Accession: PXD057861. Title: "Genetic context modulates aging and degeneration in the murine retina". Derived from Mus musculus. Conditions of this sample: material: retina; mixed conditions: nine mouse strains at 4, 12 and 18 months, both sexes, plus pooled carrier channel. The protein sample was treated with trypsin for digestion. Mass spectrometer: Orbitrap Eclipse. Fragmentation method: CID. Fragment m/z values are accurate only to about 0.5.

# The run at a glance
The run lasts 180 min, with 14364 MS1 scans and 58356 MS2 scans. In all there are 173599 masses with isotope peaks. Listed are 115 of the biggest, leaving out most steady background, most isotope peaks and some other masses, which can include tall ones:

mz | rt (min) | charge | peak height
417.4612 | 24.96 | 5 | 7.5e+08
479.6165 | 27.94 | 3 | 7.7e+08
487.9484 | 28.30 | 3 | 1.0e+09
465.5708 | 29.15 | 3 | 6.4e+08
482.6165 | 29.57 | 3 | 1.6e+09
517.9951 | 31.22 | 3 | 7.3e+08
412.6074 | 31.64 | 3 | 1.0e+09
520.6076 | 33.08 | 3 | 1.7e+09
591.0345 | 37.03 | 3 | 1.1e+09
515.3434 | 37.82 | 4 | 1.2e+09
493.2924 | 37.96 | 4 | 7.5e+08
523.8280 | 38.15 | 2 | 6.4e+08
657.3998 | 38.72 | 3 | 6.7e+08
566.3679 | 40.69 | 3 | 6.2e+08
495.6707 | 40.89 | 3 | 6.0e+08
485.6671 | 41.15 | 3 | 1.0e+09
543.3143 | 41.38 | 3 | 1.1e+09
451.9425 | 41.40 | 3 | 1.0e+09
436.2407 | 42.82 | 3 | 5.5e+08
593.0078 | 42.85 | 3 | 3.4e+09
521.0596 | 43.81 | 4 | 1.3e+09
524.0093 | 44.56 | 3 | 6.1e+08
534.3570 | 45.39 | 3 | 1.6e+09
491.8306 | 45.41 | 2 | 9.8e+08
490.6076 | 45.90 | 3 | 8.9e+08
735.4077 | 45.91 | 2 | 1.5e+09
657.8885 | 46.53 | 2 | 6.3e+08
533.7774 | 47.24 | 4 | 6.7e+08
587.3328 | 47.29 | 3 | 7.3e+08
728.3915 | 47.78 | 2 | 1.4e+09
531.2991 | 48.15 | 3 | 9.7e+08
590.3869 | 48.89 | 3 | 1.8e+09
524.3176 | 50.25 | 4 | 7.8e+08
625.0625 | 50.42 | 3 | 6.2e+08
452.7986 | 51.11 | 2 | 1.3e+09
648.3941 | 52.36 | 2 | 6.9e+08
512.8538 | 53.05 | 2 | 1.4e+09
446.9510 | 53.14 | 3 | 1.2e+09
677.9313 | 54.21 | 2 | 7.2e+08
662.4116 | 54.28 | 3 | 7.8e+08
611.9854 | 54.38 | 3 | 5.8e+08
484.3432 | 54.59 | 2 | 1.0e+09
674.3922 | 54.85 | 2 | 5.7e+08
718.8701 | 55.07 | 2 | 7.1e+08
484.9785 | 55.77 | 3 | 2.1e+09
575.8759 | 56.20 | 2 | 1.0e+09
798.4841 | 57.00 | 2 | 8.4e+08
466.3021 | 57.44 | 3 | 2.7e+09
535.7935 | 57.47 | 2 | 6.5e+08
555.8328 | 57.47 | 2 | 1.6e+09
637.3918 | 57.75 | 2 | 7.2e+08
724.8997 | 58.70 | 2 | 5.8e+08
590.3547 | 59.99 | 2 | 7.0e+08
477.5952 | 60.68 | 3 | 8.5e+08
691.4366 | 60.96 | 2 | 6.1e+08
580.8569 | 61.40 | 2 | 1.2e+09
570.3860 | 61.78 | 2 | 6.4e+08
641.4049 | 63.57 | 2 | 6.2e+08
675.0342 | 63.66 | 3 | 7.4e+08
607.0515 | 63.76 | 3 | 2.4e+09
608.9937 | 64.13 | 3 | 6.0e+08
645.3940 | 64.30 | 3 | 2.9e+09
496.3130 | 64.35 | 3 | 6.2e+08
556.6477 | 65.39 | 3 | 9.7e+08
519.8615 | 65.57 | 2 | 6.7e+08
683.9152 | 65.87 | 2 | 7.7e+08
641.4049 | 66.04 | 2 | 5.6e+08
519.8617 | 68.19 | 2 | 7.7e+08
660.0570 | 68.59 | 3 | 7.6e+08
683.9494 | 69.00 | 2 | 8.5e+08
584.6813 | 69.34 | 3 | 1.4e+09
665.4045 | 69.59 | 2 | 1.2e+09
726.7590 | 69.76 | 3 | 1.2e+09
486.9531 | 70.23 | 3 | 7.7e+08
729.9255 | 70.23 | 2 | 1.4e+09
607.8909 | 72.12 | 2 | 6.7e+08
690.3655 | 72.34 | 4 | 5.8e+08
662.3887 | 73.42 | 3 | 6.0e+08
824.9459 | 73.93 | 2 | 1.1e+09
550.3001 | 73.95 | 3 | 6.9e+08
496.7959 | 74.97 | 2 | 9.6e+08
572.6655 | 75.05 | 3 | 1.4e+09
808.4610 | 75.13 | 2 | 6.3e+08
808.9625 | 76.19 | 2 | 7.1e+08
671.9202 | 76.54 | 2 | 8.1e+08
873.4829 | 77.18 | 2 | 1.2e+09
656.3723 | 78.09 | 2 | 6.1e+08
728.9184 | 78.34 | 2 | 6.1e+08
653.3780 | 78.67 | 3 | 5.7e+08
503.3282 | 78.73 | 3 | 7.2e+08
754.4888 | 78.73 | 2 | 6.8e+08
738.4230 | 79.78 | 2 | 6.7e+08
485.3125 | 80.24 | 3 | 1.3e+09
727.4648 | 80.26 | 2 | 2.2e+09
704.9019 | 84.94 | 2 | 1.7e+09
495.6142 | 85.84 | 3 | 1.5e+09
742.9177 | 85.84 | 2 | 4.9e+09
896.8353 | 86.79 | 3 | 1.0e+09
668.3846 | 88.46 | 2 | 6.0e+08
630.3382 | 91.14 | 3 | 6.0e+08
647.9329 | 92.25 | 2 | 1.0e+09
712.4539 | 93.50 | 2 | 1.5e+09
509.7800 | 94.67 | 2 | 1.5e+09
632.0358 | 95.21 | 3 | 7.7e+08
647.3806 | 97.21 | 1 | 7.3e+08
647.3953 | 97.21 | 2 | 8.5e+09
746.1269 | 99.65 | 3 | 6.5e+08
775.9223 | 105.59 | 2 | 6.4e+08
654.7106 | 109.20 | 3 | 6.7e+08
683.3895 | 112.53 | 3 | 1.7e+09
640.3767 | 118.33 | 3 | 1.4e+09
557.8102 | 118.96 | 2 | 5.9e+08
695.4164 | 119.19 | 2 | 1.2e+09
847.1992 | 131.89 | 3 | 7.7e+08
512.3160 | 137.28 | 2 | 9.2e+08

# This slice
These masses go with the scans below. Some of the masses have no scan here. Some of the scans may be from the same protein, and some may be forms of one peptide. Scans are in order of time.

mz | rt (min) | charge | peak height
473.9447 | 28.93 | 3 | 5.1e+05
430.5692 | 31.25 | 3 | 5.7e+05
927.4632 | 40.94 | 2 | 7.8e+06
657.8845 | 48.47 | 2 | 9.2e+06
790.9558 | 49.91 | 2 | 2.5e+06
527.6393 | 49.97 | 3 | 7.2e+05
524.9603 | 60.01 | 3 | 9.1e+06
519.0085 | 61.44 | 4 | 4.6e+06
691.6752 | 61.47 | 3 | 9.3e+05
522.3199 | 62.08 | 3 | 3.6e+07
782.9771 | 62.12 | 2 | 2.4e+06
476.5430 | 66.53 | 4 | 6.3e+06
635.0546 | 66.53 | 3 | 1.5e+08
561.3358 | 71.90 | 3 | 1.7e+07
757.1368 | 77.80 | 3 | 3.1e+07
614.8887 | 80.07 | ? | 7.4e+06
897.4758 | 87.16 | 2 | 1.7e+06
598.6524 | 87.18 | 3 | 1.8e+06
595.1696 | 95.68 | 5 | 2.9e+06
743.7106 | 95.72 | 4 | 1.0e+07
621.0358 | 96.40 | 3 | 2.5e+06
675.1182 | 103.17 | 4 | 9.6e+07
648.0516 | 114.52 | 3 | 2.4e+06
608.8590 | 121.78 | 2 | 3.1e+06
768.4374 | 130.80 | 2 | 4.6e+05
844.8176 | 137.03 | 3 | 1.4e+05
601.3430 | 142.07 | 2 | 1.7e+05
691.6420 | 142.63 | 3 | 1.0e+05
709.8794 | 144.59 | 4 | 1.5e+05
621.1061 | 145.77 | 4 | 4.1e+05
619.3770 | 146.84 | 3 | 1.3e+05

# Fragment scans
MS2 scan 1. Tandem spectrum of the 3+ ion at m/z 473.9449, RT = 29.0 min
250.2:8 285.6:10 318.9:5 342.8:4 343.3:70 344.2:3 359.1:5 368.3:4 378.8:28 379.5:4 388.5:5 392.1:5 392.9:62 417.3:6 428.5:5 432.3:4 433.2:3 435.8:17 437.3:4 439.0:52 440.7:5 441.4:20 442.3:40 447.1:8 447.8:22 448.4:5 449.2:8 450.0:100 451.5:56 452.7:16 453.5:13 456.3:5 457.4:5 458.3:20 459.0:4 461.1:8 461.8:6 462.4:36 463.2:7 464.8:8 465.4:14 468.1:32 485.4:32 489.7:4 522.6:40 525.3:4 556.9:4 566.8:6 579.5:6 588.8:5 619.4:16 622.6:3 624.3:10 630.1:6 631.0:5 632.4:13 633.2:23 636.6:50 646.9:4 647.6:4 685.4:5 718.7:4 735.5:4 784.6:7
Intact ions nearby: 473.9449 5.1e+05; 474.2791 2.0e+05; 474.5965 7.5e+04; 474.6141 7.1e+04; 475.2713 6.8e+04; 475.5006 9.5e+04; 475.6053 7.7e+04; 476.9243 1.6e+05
Candidate sequences: {"[+304.2071]-HGADVNAK[+304.2071]": "high"}
Explained peaks:
451.5: y1 +K[+304.2071]
522.6: y2 +A
636.6: y3 +N
442.3: b1 +[+304.2071]-H
250.2: b2++ +G
685.4: b4 +AD
343.3: b4++
784.6: b5 +V
392.9: b5++
450.0: b6++ +N
485.4: b7++ +A
468.1: parent-H2O+++

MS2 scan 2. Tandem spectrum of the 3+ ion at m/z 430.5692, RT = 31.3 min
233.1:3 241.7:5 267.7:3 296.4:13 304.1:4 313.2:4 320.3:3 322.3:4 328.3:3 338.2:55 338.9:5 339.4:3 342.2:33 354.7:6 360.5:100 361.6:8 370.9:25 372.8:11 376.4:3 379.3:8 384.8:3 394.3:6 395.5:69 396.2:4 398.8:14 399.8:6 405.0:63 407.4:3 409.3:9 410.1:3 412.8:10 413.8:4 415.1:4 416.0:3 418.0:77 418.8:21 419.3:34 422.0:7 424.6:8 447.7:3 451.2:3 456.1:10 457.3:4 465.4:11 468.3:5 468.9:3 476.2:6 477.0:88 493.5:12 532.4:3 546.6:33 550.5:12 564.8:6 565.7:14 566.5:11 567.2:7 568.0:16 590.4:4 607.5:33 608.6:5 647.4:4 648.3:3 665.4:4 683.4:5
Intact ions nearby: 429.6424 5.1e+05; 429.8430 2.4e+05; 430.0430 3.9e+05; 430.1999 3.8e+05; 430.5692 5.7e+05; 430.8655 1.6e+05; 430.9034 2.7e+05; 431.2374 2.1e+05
Candidate sequences: {"[+304.2071]-IQHGPDYR": "high"}
Explained peaks:
338.2: y2 +YR
550.5: y4 +PD
607.5: y5 +G
372.8: y6++ +H
546.6: b2 +[+304.2071]-IQ
370.9: b4++ +HG
419.3: b5++ +P
477.0: b6++ +D
608.6: y5 13C

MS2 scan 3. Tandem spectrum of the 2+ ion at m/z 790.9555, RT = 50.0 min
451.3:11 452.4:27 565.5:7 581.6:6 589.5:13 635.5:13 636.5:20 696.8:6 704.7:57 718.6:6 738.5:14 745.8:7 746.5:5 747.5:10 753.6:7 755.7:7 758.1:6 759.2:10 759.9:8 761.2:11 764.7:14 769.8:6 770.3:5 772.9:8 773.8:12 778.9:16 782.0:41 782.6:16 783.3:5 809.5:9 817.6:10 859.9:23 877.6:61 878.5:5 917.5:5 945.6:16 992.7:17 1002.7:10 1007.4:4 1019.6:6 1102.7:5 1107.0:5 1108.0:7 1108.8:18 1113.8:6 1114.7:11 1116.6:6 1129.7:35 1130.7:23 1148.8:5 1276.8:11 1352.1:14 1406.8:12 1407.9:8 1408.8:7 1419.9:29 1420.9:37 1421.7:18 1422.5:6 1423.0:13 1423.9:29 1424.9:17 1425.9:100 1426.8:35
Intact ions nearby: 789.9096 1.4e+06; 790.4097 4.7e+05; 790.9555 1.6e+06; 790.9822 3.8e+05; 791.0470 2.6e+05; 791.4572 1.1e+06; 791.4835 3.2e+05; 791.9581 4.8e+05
Candidate sequences: {"[+304.2071]-FHDLQGQK[+304.2071]": "high"}
Explained peaks:
451.3: y1 +K[+304.2071]
636.5: y3 +GQ
764.7: y4 +Q
877.6: y5 +L
992.7: y6 +D
1129.7: y7 +H
565.5: y7++
452.4: b1 +[+304.2071]-F
589.5: b2 +H
817.6: b4 +DL
945.6: b5 +Q
1002.7: b6 +G
746.5: y4-H2O
1113.8: b7-NH3
1102.7: a7
782.0: parent-H2O++
878.5: y5 13C

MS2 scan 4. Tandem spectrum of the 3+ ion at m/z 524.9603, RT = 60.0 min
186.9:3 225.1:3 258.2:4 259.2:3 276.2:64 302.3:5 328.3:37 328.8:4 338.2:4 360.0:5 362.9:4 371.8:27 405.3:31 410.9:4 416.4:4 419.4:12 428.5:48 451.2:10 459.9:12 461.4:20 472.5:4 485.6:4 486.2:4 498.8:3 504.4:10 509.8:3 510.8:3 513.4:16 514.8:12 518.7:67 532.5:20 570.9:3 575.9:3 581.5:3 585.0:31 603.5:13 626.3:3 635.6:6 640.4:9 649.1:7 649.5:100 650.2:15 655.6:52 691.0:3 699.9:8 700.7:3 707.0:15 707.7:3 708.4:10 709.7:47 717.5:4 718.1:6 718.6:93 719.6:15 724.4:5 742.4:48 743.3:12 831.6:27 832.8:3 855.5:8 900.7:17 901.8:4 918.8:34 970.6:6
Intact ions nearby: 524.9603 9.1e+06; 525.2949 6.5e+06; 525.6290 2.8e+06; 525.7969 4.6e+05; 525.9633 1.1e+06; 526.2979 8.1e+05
Candidate sequences: {"[+304.2071]-GVAADLSHIETR": "high"}
Explained peaks:
276.2: y2 +TR
405.3: y3 +E
655.6: y5 +HI
328.3: y5++
742.4: y6 +S
855.5: y7 +L
428.5: y7++
970.6: y8 +D
461.4: b2 +[+304.2071]-GV
532.5: b3 +A
603.5: b4 +A
718.6: b5 +D
831.6: b6 +L
416.4: b6++
918.8: b7 +S
459.9: b7++
585.0: b9++ +HI
649.5: b10++ +E
419.4: y7-H2O++
900.7: b7-H2O
451.2: b7-H2O++
640.4: b10-H2O++
504.4: a3
371.8: y6++ or y10+++
719.6: b5 13C
743.3: y6 13C
901.8: b7-H2O 13C

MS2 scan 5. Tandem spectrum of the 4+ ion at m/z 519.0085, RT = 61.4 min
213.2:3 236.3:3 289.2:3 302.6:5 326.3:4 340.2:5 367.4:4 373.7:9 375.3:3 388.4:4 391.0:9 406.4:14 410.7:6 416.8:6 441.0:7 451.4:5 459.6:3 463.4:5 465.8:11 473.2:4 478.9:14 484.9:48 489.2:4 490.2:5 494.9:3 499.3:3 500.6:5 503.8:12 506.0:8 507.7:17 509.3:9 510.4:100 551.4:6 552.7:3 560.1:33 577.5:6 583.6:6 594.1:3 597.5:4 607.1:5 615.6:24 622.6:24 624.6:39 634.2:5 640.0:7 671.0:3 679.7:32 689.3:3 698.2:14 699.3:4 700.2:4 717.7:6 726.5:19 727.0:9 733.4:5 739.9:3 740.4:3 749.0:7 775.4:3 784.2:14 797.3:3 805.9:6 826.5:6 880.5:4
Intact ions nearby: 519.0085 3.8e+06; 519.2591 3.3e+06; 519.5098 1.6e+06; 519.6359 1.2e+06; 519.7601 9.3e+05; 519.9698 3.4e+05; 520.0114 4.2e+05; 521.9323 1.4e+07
Candidate sequences: {"[+304.2071]-TTDGFETHFGVNHLGH": "high"}
Explained peaks:
213.2: y2 +GH
326.3: y3 +L
463.4: y4 +H
577.5: y5 +N
441.0: y8++ +FGV
509.3: y9++ +H
560.1: y10++ +T
373.7: y10+++
624.6: y11++ +E
698.2: y12++ +F
465.8: y12+++
726.5: y13++ +G
484.9: y13+++
784.2: y14++ +D
406.4: b1 +[+304.2071]-T
507.7: b2 +T
622.6: b3 +D
679.7: b4 +G

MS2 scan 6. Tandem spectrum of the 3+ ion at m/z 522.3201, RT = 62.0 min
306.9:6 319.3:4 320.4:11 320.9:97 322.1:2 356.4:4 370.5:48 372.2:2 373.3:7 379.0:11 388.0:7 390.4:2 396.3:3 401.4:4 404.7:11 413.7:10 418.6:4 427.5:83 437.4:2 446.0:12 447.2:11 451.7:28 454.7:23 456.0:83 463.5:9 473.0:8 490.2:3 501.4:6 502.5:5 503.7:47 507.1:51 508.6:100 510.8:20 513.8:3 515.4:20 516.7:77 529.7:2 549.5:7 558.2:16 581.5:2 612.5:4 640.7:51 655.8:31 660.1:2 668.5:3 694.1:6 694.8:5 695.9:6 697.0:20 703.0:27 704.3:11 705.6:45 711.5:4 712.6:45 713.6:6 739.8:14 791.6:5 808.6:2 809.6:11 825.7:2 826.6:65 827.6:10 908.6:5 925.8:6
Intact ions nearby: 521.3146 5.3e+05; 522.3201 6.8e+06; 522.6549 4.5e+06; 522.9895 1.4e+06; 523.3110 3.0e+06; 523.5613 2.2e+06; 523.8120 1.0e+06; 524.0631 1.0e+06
Candidate sequences: {"[+304.2071]-VVHVNGFGK[+304.2071]": "high"}
Explained peaks:
451.7: y1 +K[+304.2071]
508.6: y2 +G
655.8: y3 +F
712.6: y4 +G
826.6: y5 +N
925.8: y6 +V
463.5: y6++
404.7: b1 +[+304.2071]-V
503.7: b2 +V
640.7: b3 +H
320.9: b3++
739.8: b4 +V
370.5: b4++
427.5: b5++ +N
456.0: b6++ +G
558.2: b8++ +FG
516.7: parent-H2O+++
713.6: y4 13C
827.6: y5 13C

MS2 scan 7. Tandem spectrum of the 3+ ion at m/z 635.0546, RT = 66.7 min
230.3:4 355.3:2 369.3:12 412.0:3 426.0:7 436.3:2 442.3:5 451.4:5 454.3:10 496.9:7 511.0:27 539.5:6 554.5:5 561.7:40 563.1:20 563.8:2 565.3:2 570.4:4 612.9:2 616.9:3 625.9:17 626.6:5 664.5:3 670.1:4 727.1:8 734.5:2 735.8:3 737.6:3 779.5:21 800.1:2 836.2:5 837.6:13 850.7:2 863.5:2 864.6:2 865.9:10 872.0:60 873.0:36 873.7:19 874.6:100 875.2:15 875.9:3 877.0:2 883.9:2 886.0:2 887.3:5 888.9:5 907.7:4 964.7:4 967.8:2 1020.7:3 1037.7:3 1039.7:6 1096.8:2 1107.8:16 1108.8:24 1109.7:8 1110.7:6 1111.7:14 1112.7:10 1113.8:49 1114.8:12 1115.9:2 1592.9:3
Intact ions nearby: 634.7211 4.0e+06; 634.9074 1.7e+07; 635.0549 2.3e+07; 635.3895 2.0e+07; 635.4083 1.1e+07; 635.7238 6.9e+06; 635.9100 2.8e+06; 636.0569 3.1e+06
Candidate sequences: {"[+304.2071]-MEVDQLK[+304.2071]K[+304.2071]": "fairly high"}
Explained peaks:
451.4: y1 +K[+304.2071]
442.3: y2++ +K[+304.2071]
563.1: y4++ +QL
670.1: y6++ +VD
734.5: y7++ +E
436.3: b1 +[+304.2071]-M
565.3: b2 +E
664.5: b3 +V
779.5: b4 +D
454.3: b5++ +Q
1020.7: b6 +L
511.0: b6++
727.1: b7++ +K[+304.2071]
1107.8: y4-NH3

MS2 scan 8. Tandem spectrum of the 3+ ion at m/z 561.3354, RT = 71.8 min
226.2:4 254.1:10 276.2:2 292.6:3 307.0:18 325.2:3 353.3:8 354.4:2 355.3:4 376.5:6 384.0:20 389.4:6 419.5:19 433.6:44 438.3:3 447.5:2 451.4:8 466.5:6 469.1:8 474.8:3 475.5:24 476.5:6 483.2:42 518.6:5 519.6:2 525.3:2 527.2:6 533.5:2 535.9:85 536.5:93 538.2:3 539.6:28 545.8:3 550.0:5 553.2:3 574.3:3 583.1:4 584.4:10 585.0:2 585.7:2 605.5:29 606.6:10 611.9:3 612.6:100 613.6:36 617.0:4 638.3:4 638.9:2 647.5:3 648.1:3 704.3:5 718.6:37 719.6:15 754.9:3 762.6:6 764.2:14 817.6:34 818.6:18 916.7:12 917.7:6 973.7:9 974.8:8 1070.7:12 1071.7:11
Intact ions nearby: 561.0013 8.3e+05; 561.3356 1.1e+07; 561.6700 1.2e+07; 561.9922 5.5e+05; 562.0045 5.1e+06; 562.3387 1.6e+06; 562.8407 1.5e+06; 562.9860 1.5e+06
Candidate sequences: {"[+304.2071]-AVHPGVVLSEITR": "high"}
Explained peaks:
276.2: y2 +TR
389.4: y3 +I
518.6: y4 +E
605.5: y5 +S
718.6: y6 +L
817.6: y7 +V
916.7: y8 +V
973.7: y9 +G
1070.7: y10 +P
535.9: y10++
376.5: b1 +[+304.2071]-A
475.5: b2 +V
612.6: b3 +H
307.0: b3++
384.0: b5++ +PG
433.6: b6++ +V
483.2: b7++ +V
539.6: b8++ +L
583.1: b9++ +S
647.5: b10++ +E
704.3: b11++ +I
447.5: a2
584.4: a3
476.5: b2 13C
519.6: y4 13C
606.6: y5 13C
613.6: b3 13C
719.6: y6 13C
818.6: y7 13C
917.7: y8 13C

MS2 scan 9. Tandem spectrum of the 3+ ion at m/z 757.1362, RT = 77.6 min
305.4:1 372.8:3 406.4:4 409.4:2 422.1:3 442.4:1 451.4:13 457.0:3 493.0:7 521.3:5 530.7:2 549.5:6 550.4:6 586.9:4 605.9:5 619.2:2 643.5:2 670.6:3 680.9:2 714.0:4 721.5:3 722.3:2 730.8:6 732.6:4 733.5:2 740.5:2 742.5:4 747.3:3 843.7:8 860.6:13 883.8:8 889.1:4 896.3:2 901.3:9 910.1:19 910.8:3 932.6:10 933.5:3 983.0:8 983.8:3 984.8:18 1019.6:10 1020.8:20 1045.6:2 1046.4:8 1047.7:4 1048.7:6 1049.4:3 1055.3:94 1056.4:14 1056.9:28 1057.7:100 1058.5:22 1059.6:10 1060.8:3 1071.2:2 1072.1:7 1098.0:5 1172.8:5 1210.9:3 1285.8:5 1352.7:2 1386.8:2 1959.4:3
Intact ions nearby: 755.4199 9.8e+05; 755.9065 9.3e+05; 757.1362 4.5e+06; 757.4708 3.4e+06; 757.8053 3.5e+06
Candidate sequences: {"[+304.2071]-VVHVN[+0.9840]GFGK[+304.2071]ITGK[+304.2071]": "low"}
Explained peaks:
451.4: y1 +K[+304.2071]
883.8: y11++
1058.5: b7
910.1: b12++
721.5: b4-H2O
549.5: b8-H2O++
901.3: b12-H2O++
1059.6: b7 13C

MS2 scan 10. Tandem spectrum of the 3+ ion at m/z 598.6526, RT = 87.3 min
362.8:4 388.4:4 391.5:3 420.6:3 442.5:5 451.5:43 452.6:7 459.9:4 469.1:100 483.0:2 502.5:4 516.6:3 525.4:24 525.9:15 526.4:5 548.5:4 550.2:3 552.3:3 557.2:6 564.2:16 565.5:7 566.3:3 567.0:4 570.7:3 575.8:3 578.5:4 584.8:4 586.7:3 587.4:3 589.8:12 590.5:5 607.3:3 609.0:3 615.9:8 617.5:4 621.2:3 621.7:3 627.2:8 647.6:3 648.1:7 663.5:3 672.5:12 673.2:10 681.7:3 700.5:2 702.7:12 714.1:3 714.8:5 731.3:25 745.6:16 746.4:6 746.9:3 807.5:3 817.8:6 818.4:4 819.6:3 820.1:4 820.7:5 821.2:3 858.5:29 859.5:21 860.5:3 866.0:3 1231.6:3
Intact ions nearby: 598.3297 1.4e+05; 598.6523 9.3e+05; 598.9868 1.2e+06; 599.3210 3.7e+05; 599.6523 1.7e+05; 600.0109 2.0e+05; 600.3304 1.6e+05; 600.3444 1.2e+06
Candidate sequences: {"GYLGPEQLPDC[+57.0215]LK[+304.2071]": "high"}
Explained peaks:
451.5: y1 +K[+304.2071]
469.1: y5++
525.4: y6++ +L
589.8: y7++ +Q
702.7: y9++ +PE
731.3: y10++ +G
617.5: b6
745.6: b7 +Q
858.5: b8 +L
672.5: b12++
452.6: y1 13C

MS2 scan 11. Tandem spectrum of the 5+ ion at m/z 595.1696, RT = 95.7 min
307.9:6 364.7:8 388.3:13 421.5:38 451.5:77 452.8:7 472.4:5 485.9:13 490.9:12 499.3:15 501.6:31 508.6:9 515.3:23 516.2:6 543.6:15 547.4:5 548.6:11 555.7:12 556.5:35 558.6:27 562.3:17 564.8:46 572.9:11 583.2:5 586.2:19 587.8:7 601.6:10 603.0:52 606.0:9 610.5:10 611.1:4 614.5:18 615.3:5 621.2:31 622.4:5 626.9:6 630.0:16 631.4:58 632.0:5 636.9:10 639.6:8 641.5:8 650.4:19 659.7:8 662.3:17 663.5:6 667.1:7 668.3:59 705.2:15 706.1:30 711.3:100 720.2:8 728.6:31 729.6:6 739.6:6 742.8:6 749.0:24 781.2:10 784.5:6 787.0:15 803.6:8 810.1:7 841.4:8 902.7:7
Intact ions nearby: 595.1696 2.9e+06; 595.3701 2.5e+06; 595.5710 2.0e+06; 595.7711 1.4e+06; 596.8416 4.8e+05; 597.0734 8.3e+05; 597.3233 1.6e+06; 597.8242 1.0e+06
Candidate sequences: {"[+304.2071]-PVINIEDLTEK[+304.2071]DK[+304.2071]LK[+304.2071]": "high"}
Explained peaks:
451.5: y1 +K[+304.2071]
564.8: y2 +L
499.3: y3++ +K[+304.2071]
556.5: y4++ +D
630.0: y8+++
668.3: y9+++ +D
711.3: y10+++ +E
501.6: b2 +[+304.2071]-PV
614.5: b3 +I
728.6: b4 +N
543.6: b7++ +IED
650.4: b9++ +LT
641.5: b9-H2O++
706.1: b10-H2O++
729.6: b4 13C

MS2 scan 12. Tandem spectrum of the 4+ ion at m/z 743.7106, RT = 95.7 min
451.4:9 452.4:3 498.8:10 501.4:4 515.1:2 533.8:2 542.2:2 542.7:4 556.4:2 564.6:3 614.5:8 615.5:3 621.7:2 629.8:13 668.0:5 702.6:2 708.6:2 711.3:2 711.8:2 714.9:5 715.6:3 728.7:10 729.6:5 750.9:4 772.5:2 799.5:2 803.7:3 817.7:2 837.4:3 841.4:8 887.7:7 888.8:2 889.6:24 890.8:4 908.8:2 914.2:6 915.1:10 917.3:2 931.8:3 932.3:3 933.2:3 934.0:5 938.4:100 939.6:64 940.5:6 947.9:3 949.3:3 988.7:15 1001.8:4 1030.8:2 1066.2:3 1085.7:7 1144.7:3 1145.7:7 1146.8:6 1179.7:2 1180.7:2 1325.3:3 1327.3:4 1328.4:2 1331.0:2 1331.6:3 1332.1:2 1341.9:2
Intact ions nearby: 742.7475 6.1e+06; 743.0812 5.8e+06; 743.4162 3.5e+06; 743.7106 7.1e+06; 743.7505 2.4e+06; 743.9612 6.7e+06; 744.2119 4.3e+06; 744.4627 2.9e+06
Same neutral mass as scan 11, in a different charge state and at about the same time. Recurring here: that scan's b2, b3, b4, y1, y3++, y4++ and y8+++.
Candidate sequences: {"[+304.2071]-PVINIEDLTEK[+304.2071]DK[+304.2071]LK[+304.2071]": "high"}
Explained peaks:
451.4: y1 +K[+304.2071]
498.8: y3++ +K[+304.2071]L
556.4: y4++ +D
887.7: y7++ +TEK[+304.2071]
629.8: y8+++ +L
1001.8: y9++ +D
1066.2: y10++ +E
501.4: b2 +[+304.2071]-PV
614.5: b3 +I
728.7: b4 +N
1085.7: b7 +IED
988.7: b12++
841.4: b14+++ +K[+304.2071]L
452.4: y1 13C
615.5: b3 13C
729.6: b4 13C

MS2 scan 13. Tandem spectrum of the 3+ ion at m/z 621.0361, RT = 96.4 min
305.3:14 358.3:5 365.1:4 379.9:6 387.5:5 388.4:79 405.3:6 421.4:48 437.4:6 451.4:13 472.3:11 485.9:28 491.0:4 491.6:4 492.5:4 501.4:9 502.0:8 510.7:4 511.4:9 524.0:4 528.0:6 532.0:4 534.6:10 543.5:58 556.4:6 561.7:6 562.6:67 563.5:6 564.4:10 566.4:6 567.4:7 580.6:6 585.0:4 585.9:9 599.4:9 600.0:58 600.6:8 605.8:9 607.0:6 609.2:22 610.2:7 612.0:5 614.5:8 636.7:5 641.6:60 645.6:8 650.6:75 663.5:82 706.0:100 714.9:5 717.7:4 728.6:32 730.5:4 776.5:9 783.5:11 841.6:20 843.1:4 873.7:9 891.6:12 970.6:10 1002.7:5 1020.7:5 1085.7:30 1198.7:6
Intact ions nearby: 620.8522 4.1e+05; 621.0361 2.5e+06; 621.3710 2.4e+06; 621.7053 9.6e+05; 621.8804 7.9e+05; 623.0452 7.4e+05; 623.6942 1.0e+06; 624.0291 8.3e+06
Candidate sequences: {"[+304.2071]-PVINIEDLT[-18.0106]EK[+304.2071]": "low", "[+304.2071]-PVINIEDLTE[-18.0106]K[+304.2071]": "low"}
These differ only in where the modification sits.
Explained peaks, assuming the first:
451.4: y1 +K[+304.2071]
663.5: y3 +T[-18.0106]E
776.5: y4 +L
891.6: y5 +D
1020.7: y6 +E
567.4: y7++ +I
730.5: y10++ +VIN
501.4: b2 +[+304.2071]-PV
614.5: b3 +I
728.6: b4 +N
841.6: b5 +I
421.4: b5++
970.6: b6 +E
485.9: b6++
1085.7: b7 +D
543.5: b7++
1198.7: b8 +L
600.0: b8++
641.6: b9++ +T[-18.0106]
706.0: b10++ +E
502.0: y6-H2O++
534.6: b7-H2O++

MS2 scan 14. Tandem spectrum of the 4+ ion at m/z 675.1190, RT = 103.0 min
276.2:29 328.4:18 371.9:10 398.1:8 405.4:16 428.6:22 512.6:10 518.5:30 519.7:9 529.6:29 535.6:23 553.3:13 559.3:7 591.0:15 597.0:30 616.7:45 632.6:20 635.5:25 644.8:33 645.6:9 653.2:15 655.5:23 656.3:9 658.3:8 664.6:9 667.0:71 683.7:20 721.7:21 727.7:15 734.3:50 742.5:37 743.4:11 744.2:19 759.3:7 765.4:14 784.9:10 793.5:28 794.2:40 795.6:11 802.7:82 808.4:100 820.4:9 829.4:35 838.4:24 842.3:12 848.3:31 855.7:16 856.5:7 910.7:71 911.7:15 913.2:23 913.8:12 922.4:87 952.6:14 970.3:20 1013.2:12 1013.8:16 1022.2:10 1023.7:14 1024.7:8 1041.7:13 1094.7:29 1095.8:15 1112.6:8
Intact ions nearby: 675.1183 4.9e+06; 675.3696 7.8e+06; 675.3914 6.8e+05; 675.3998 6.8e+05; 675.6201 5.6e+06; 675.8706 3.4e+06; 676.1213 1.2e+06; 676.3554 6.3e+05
Relative to scan 4, this peptide measures about 1124.59 Da heavier. Recurring here: that scan's y2, y3, y5, y5++, y6, y7 and y7++. Moved by the same mass, divided by the ion's charge: scan 4's b7++ to 1022.2 (b17++ here).
Candidate sequences: {"[+304.2071]-LTLYDIAHTPGVAADLSHIETR": "high"}
Explained peaks:
276.2: y2 +TR
405.4: y3 +E
518.5: y4 +I
655.5: y5 +H
328.4: y5++
742.5: y6 +S
371.9: y6++
855.7: y7 +L
428.6: y7++
1041.7: y9 +AD
1112.6: y10 +A
683.7: y13++ +PGV
734.3: y14++ +T
802.7: y15++ +H
838.4: y16++ +A
559.3: y16+++
597.0: y17+++ +I
632.6: b3 +[+304.2071]-LTL
795.6: b4 +Y
910.7: b5 +D
1023.7: b6 +I
1094.7: b7 +A
616.7: b8++ +H
667.0: b9++ +T
744.2: b11++ +PG
829.4: b13++ +VA
922.4: b15++ +AD
1022.2: b17++ +LS
808.4: b20+++ +HIE
913.2: b15-H2O++
1013.2: b17-H2O++
759.3: b19-H2O+++
793.5: b12++ or y15-H2O++
656.3: y5 13C
743.4: y6 13C
856.5: y7 13C
911.7: b5 13C
1024.7: b6 13C
1095.8: b7 13C

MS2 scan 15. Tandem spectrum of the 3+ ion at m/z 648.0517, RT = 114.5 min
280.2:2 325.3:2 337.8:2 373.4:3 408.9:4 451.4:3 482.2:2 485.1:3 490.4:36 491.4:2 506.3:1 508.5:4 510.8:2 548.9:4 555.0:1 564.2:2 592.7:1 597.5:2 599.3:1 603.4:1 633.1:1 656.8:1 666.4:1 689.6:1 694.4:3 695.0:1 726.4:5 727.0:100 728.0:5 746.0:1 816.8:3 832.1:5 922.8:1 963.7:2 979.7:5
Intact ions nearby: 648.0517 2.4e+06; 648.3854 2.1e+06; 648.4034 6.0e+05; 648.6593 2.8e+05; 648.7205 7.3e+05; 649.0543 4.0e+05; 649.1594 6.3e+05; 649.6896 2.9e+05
Candidate sequences: {"[+304.2071]-ANLAAAFGK[+304.2071]PINF": "high"}
Explained peaks:
280.2: y2 +NF
979.7: y6
564.2: y7++ +F
373.4: b5++
816.8: b6 +A
408.9: b6++
963.7: b7 +F
832.1: b11++
727.0: y11++ or b9++

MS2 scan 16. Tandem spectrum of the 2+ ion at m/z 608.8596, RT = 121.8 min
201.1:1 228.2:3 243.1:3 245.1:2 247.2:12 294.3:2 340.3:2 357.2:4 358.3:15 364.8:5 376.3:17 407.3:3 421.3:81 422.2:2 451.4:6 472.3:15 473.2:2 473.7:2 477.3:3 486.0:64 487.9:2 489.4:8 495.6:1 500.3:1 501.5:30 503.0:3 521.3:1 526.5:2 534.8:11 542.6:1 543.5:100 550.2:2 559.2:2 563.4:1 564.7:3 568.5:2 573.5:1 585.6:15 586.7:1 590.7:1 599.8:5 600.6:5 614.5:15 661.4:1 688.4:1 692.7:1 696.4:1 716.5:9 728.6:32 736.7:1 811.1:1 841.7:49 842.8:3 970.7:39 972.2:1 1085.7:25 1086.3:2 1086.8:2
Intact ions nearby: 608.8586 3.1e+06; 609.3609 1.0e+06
Against scan 11, the neutral mass is about 1755.11 Da lighter. Shared peaks include that scan's b2, b3 and b4.
Candidate sequences: {"[+304.2071]-PVINIEDL": "high"}
Explained peaks:
247.2: y2 +DL
376.3: y3 +E
489.4: y4 +I
716.5: y6 +IN
501.5: b2 +[+304.2071]-PV
614.5: b3 +I
728.6: b4 +N
841.7: b5 +I
970.7: b6 +E
1085.7: b7 +D
358.3: y3-H2O
599.8: parent-H2O++
842.8: b5 13C

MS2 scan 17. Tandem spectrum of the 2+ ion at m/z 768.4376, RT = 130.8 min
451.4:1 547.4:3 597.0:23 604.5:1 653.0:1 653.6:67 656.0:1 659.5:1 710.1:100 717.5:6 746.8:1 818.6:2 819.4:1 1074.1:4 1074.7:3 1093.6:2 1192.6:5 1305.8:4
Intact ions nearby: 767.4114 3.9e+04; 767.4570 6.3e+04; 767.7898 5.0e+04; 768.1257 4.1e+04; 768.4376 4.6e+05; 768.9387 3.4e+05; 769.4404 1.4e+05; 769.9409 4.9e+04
Candidate sequences: {"[+304.2071]-AEVITC[+57.0215]DVLLV": "fairly high"}
Explained peaks:
604.5: b3 +[+304.2071]-AEV
717.5: b4 +I
818.6: b5 +T
1093.6: b7 +C[+57.0215]D
1192.6: b8 +V
597.0: b8++
1305.8: b9 +L

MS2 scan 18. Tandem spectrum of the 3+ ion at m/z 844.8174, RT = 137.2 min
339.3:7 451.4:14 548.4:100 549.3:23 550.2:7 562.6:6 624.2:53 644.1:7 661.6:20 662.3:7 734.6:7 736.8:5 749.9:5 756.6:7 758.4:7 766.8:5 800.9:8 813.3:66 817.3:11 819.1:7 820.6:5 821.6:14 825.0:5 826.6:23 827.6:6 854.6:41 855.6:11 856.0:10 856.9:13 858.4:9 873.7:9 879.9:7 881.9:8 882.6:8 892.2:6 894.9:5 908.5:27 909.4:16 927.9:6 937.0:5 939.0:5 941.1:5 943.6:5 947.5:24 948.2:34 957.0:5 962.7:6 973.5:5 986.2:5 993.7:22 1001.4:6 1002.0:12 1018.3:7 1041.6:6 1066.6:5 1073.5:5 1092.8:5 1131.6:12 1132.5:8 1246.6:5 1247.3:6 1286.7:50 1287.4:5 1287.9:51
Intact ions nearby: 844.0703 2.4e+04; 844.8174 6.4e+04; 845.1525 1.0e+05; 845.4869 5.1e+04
Candidate sequences: {"[+304.2071]-IID[-18.0106]LIPDGYPQISC[+57.0215]LPK[+304.2071]": "medium"}
Explained peaks:
451.4: y1 +K[+304.2071]
548.4: y2 +P
661.6: y3 +L
821.6: y4 +C[+57.0215]
908.5: y5 +S
624.2: y8++ +PQI
854.6: b5
1066.6: b7 +PD
562.6: b8++ +G
1286.7: b9 +Y
644.1: b9++
756.6: b11++ +PQ
813.3: b12++ +I
856.9: b13++ +S
1041.6: b16++ +C[+57.0215]LP
1131.6: y7-H2O
826.6: a5
549.3: y2 13C
855.6: b5 13C
909.4: y5 13C
1132.5: y7-H2O 13C

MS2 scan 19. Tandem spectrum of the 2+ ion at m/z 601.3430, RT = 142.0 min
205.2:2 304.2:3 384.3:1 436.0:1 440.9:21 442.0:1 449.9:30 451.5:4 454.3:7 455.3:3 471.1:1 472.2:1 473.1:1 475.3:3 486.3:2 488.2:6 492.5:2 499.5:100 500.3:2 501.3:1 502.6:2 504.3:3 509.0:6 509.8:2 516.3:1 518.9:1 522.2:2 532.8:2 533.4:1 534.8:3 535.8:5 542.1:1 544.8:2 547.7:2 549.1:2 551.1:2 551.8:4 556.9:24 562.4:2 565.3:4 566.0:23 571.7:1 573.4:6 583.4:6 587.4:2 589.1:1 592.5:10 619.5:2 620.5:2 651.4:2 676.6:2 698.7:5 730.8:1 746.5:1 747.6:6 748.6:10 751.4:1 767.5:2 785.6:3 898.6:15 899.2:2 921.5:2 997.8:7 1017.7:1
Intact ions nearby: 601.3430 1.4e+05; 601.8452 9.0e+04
Candidate sequences: {"[+304.2071]-FVFSLVDA": "low"}
Explained peaks:
304.2: y3 +VDA
504.3: y5 +SL
651.4: y6 +F
698.7: b3 +[+304.2071]-FVF
785.6: b4 +S
898.6: b5 +L
997.8: b6 +V
592.5: parent-H2O++

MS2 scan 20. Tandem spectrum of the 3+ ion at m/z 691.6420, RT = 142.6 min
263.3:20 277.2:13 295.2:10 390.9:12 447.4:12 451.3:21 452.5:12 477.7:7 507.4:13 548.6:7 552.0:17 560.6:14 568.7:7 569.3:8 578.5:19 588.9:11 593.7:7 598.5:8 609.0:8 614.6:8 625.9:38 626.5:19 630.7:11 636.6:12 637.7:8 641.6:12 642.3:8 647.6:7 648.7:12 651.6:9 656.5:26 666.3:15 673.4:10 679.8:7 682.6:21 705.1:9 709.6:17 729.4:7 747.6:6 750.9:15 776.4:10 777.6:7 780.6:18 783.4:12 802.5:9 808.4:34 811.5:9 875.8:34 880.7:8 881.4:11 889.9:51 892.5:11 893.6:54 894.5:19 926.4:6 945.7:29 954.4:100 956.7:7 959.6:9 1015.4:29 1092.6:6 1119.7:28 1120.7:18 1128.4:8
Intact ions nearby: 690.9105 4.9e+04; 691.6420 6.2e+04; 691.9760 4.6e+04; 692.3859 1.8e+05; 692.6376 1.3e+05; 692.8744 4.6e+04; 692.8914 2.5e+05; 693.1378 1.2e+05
Candidate sequences: {"[+304.2071]-FAWAIDM[+15.9949]TDEDYEF": "fairly high"}
Explained peaks:
295.2: y2 +EF
709.6: b3 +[+304.2071]-FAW
780.6: b4 +A
893.6: b5 +I
578.5: b7++ +DM[+15.9949]
750.9: b10++ +TDE
808.4: b11++ +D
889.9: b12++ +Y
954.4: b13++ +E
277.2: y2-H2O
945.7: b13-H2O++
894.5: b5 13C

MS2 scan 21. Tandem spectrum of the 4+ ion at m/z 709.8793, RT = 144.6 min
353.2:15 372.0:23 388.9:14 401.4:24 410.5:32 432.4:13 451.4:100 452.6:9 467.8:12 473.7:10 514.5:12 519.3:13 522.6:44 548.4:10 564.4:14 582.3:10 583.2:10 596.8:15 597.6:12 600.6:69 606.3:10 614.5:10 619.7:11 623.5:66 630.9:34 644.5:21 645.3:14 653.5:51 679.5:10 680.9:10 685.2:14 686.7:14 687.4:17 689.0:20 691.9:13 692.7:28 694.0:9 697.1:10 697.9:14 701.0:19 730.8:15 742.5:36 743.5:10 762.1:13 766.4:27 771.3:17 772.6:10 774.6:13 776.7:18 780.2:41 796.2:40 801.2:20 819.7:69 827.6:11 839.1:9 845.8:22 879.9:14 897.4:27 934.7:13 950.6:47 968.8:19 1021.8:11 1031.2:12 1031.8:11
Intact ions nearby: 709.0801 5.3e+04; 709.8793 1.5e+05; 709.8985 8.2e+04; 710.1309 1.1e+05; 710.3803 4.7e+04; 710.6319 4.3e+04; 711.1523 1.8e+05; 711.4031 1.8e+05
Candidate sequences: {"[+304.2071]-LSTVASTDILATVLEEM[+15.9949]PPFPER": "fairly high"}
Explained peaks:
401.4: y3 +PER
548.4: y4 +F
742.5: y6 +PP
630.9: y10++
879.9: y15++
1031.2: y18++ +STD
776.7: b5
689.0: b11++
780.2: b13-H2O++
845.8: b14++ or b6-H2O
743.5: y6 13C

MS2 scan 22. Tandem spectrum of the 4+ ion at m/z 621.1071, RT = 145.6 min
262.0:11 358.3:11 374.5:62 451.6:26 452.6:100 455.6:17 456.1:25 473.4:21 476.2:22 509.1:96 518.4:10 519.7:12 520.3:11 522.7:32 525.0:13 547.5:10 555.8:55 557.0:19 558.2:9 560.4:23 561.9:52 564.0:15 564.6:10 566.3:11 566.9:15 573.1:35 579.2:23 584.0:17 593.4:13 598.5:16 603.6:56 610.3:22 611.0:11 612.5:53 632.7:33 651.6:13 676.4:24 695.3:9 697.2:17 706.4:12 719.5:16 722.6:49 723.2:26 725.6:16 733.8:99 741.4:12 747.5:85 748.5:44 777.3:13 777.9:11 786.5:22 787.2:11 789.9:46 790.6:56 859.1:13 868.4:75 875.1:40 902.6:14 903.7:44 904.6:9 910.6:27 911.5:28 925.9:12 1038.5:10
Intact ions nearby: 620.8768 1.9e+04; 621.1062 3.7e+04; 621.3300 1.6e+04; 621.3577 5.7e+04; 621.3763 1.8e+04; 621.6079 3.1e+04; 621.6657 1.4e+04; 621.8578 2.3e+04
Candidate sequences: {"[+304.2071]-TLLTGLLDLQAQYPQFISR": "high"}
Explained peaks:
747.5: y6
374.5: y6++
910.6: y7 +Y
555.8: y9++ +AQ
733.8: y12++ +DLQ
789.9: y13++ +L
875.1: y15++ +GL
925.9: y16++ +T
632.7: b3 +[+304.2071]-TLL
790.6: b5 +TG
903.7: b6 +L
722.6: b11++
868.4: b13++ +QY
358.3: y3-NH3
859.1: b13-H2O++
748.5: y6 13C
904.6: b6 13C

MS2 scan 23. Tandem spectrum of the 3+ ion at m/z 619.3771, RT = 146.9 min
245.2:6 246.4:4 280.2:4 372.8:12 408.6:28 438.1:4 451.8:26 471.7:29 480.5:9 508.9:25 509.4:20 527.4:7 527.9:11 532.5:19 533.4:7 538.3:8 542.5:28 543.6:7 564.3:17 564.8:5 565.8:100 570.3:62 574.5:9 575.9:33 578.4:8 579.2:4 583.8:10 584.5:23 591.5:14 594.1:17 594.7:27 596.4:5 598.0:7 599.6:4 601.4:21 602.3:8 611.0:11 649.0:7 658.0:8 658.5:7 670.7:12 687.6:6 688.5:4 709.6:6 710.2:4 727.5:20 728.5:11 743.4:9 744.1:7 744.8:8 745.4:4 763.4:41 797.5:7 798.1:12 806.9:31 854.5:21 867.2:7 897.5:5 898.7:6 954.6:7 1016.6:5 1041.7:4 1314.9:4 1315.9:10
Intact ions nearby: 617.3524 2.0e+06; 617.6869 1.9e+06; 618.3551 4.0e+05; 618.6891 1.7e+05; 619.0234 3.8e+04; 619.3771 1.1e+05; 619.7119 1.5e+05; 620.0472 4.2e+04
Candidate sequences: {"[+304.2071]-VAVLGASGGIGQPLSLL": "fairly high"}
Explained peaks:
245.2: y2 +LL
542.5: y5 +PLS
670.7: y6 +Q
727.5: y7 +G
897.5: y9 +GI
954.6: y10 +G
1041.7: y11 +S
574.5: b3 +[+304.2071]-VAV
687.6: b4 +L
744.8: b5 +G
408.6: b6++ +A
451.8: b7++ +S
480.5: b8++ +G
1016.6: b9 +G
508.9: b9++
565.8: b10++ +I
594.1: b11++ +G
1314.9: b12 +Q
658.0: b12++
763.4: b14++ +PL
806.9: b15++ +S
709.6: y7-H2O
649.0: b12-H2O++
543.6: y5 13C
728.5: y7 13C

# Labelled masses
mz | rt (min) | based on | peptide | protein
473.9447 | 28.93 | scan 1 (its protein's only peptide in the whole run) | [+304.2071]-HGADVNAK[+304.2071] | Gabpb1 (rests on one peptide)
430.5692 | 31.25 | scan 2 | [+304.2071]-IQHGPDYR | Atp1b3
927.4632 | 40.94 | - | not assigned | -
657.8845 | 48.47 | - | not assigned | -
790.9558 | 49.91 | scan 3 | [+304.2071]-FHDLQGQK[+304.2071] | Rdh12
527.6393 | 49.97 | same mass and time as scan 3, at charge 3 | [+304.2071]-FHDLQGQK[+304.2071] | Rdh12
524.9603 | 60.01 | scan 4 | [+304.2071]-GVAADLSHIETR | Mdh2
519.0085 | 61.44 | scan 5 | [+304.2071]-TTDGFETHFGVNHLGH | Rdh12
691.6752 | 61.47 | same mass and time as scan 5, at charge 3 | [+304.2071]-TTDGFETHFGVNHLGH | Rdh12
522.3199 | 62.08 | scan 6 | [+304.2071]-VVHVNGFGK[+304.2071] | Dld
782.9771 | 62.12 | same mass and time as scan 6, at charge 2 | [+304.2071]-VVHVNGFGK[+304.2071] | Dld
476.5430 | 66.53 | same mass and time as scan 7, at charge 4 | [+304.2071]-MEVDQLK[+304.2071]K[+304.2071] | Gngt1
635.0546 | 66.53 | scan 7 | [+304.2071]-MEVDQLK[+304.2071]K[+304.2071] | Gngt1
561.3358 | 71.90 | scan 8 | [+304.2071]-AVHPGVVLSEITR | Rdh12
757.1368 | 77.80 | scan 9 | [+304.2071]-VVHVN[+0.9840]GFGK[+304.2071]ITGK[+304.2071] (only a guess) | Dld, if the peptide is right
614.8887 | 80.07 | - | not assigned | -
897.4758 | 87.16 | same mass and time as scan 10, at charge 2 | GYLGPEQLPDC[+57.0215]LK[+304.2071] | Mdh2
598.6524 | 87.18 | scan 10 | GYLGPEQLPDC[+57.0215]LK[+304.2071] | Mdh2
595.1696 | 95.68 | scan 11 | [+304.2071]-PVINIEDLTEK[+304.2071]DK[+304.2071]LK[+304.2071] | Gngt1
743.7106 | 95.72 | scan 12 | [+304.2071]-PVINIEDLTEK[+304.2071]DK[+304.2071]LK[+304.2071] | Gngt1
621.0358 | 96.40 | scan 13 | [+304.2071]-PVINIEDLT[-18.0106]EK[+304.2071] (site uncertain) | Gngt1
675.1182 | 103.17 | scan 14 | [+304.2071]-LTLYDIAHTPGVAADLSHIETR | Mdh2
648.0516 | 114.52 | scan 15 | [+304.2071]-ANLAAAFGK[+304.2071]PINF | Dld
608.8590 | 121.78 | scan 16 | [+304.2071]-PVINIEDL | Gngt1
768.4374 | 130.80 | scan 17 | [+304.2071]-AEVITC[+57.0215]DVLLV | Dld
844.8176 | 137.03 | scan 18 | [+304.2071]-IID[-18.0106]LIPDGYPQISC[+57.0215]LPK[+304.2071] (uncertain) | Atp1b3, if the peptide is right
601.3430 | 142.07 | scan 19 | [+304.2071]-FVFSLVDA (uncertain) | Mdh2, if the peptide is right
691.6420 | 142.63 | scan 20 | [+304.2071]-FAWAIDM[+15.9949]TDEDYEF | Top1
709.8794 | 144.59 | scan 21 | [+304.2071]-LSTVASTDILATVLEEM[+15.9949]PPFPER | Ap2a2
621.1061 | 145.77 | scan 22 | [+304.2071]-TLLTGLLDLQAQYPQFISR | Abat
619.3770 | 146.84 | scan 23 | [+304.2071]-VAVLGASGGIGQPLSLL | Mdh2

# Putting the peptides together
- Scans 3, 5 and 8: 3 peptides of Retinol dehydrogenase 12 (Rdh12, Q8BYK4). These scans cover residues 136-151, 185-192 and 227-239 of its 316 residues.
- Scans 4, 10, 14 and 23: 4 peptides of Malate dehydrogenase, mitochondrial (Mdh2, P08249). These scans cover residues 27-43, 53-74 and 79-91 of its 338 residues. Scan 19 may belong here too.
- Scans 6, 15 and 17: 3 peptides of Dihydrolipoyl dehydrogenase, mitochondrial (Dld, O08749). These scans cover residues 147-155, 301-311 and 497-509 of its 509 residues. Scan 9 may belong here too.
- Scans 7, 11, 12, 13 and 16: 4 peptides of Guanine nucleotide-binding protein G(T) subunit gamma-T1 (Gngt1, Q61012). These scans cover residues 2-24 of its 74 residues.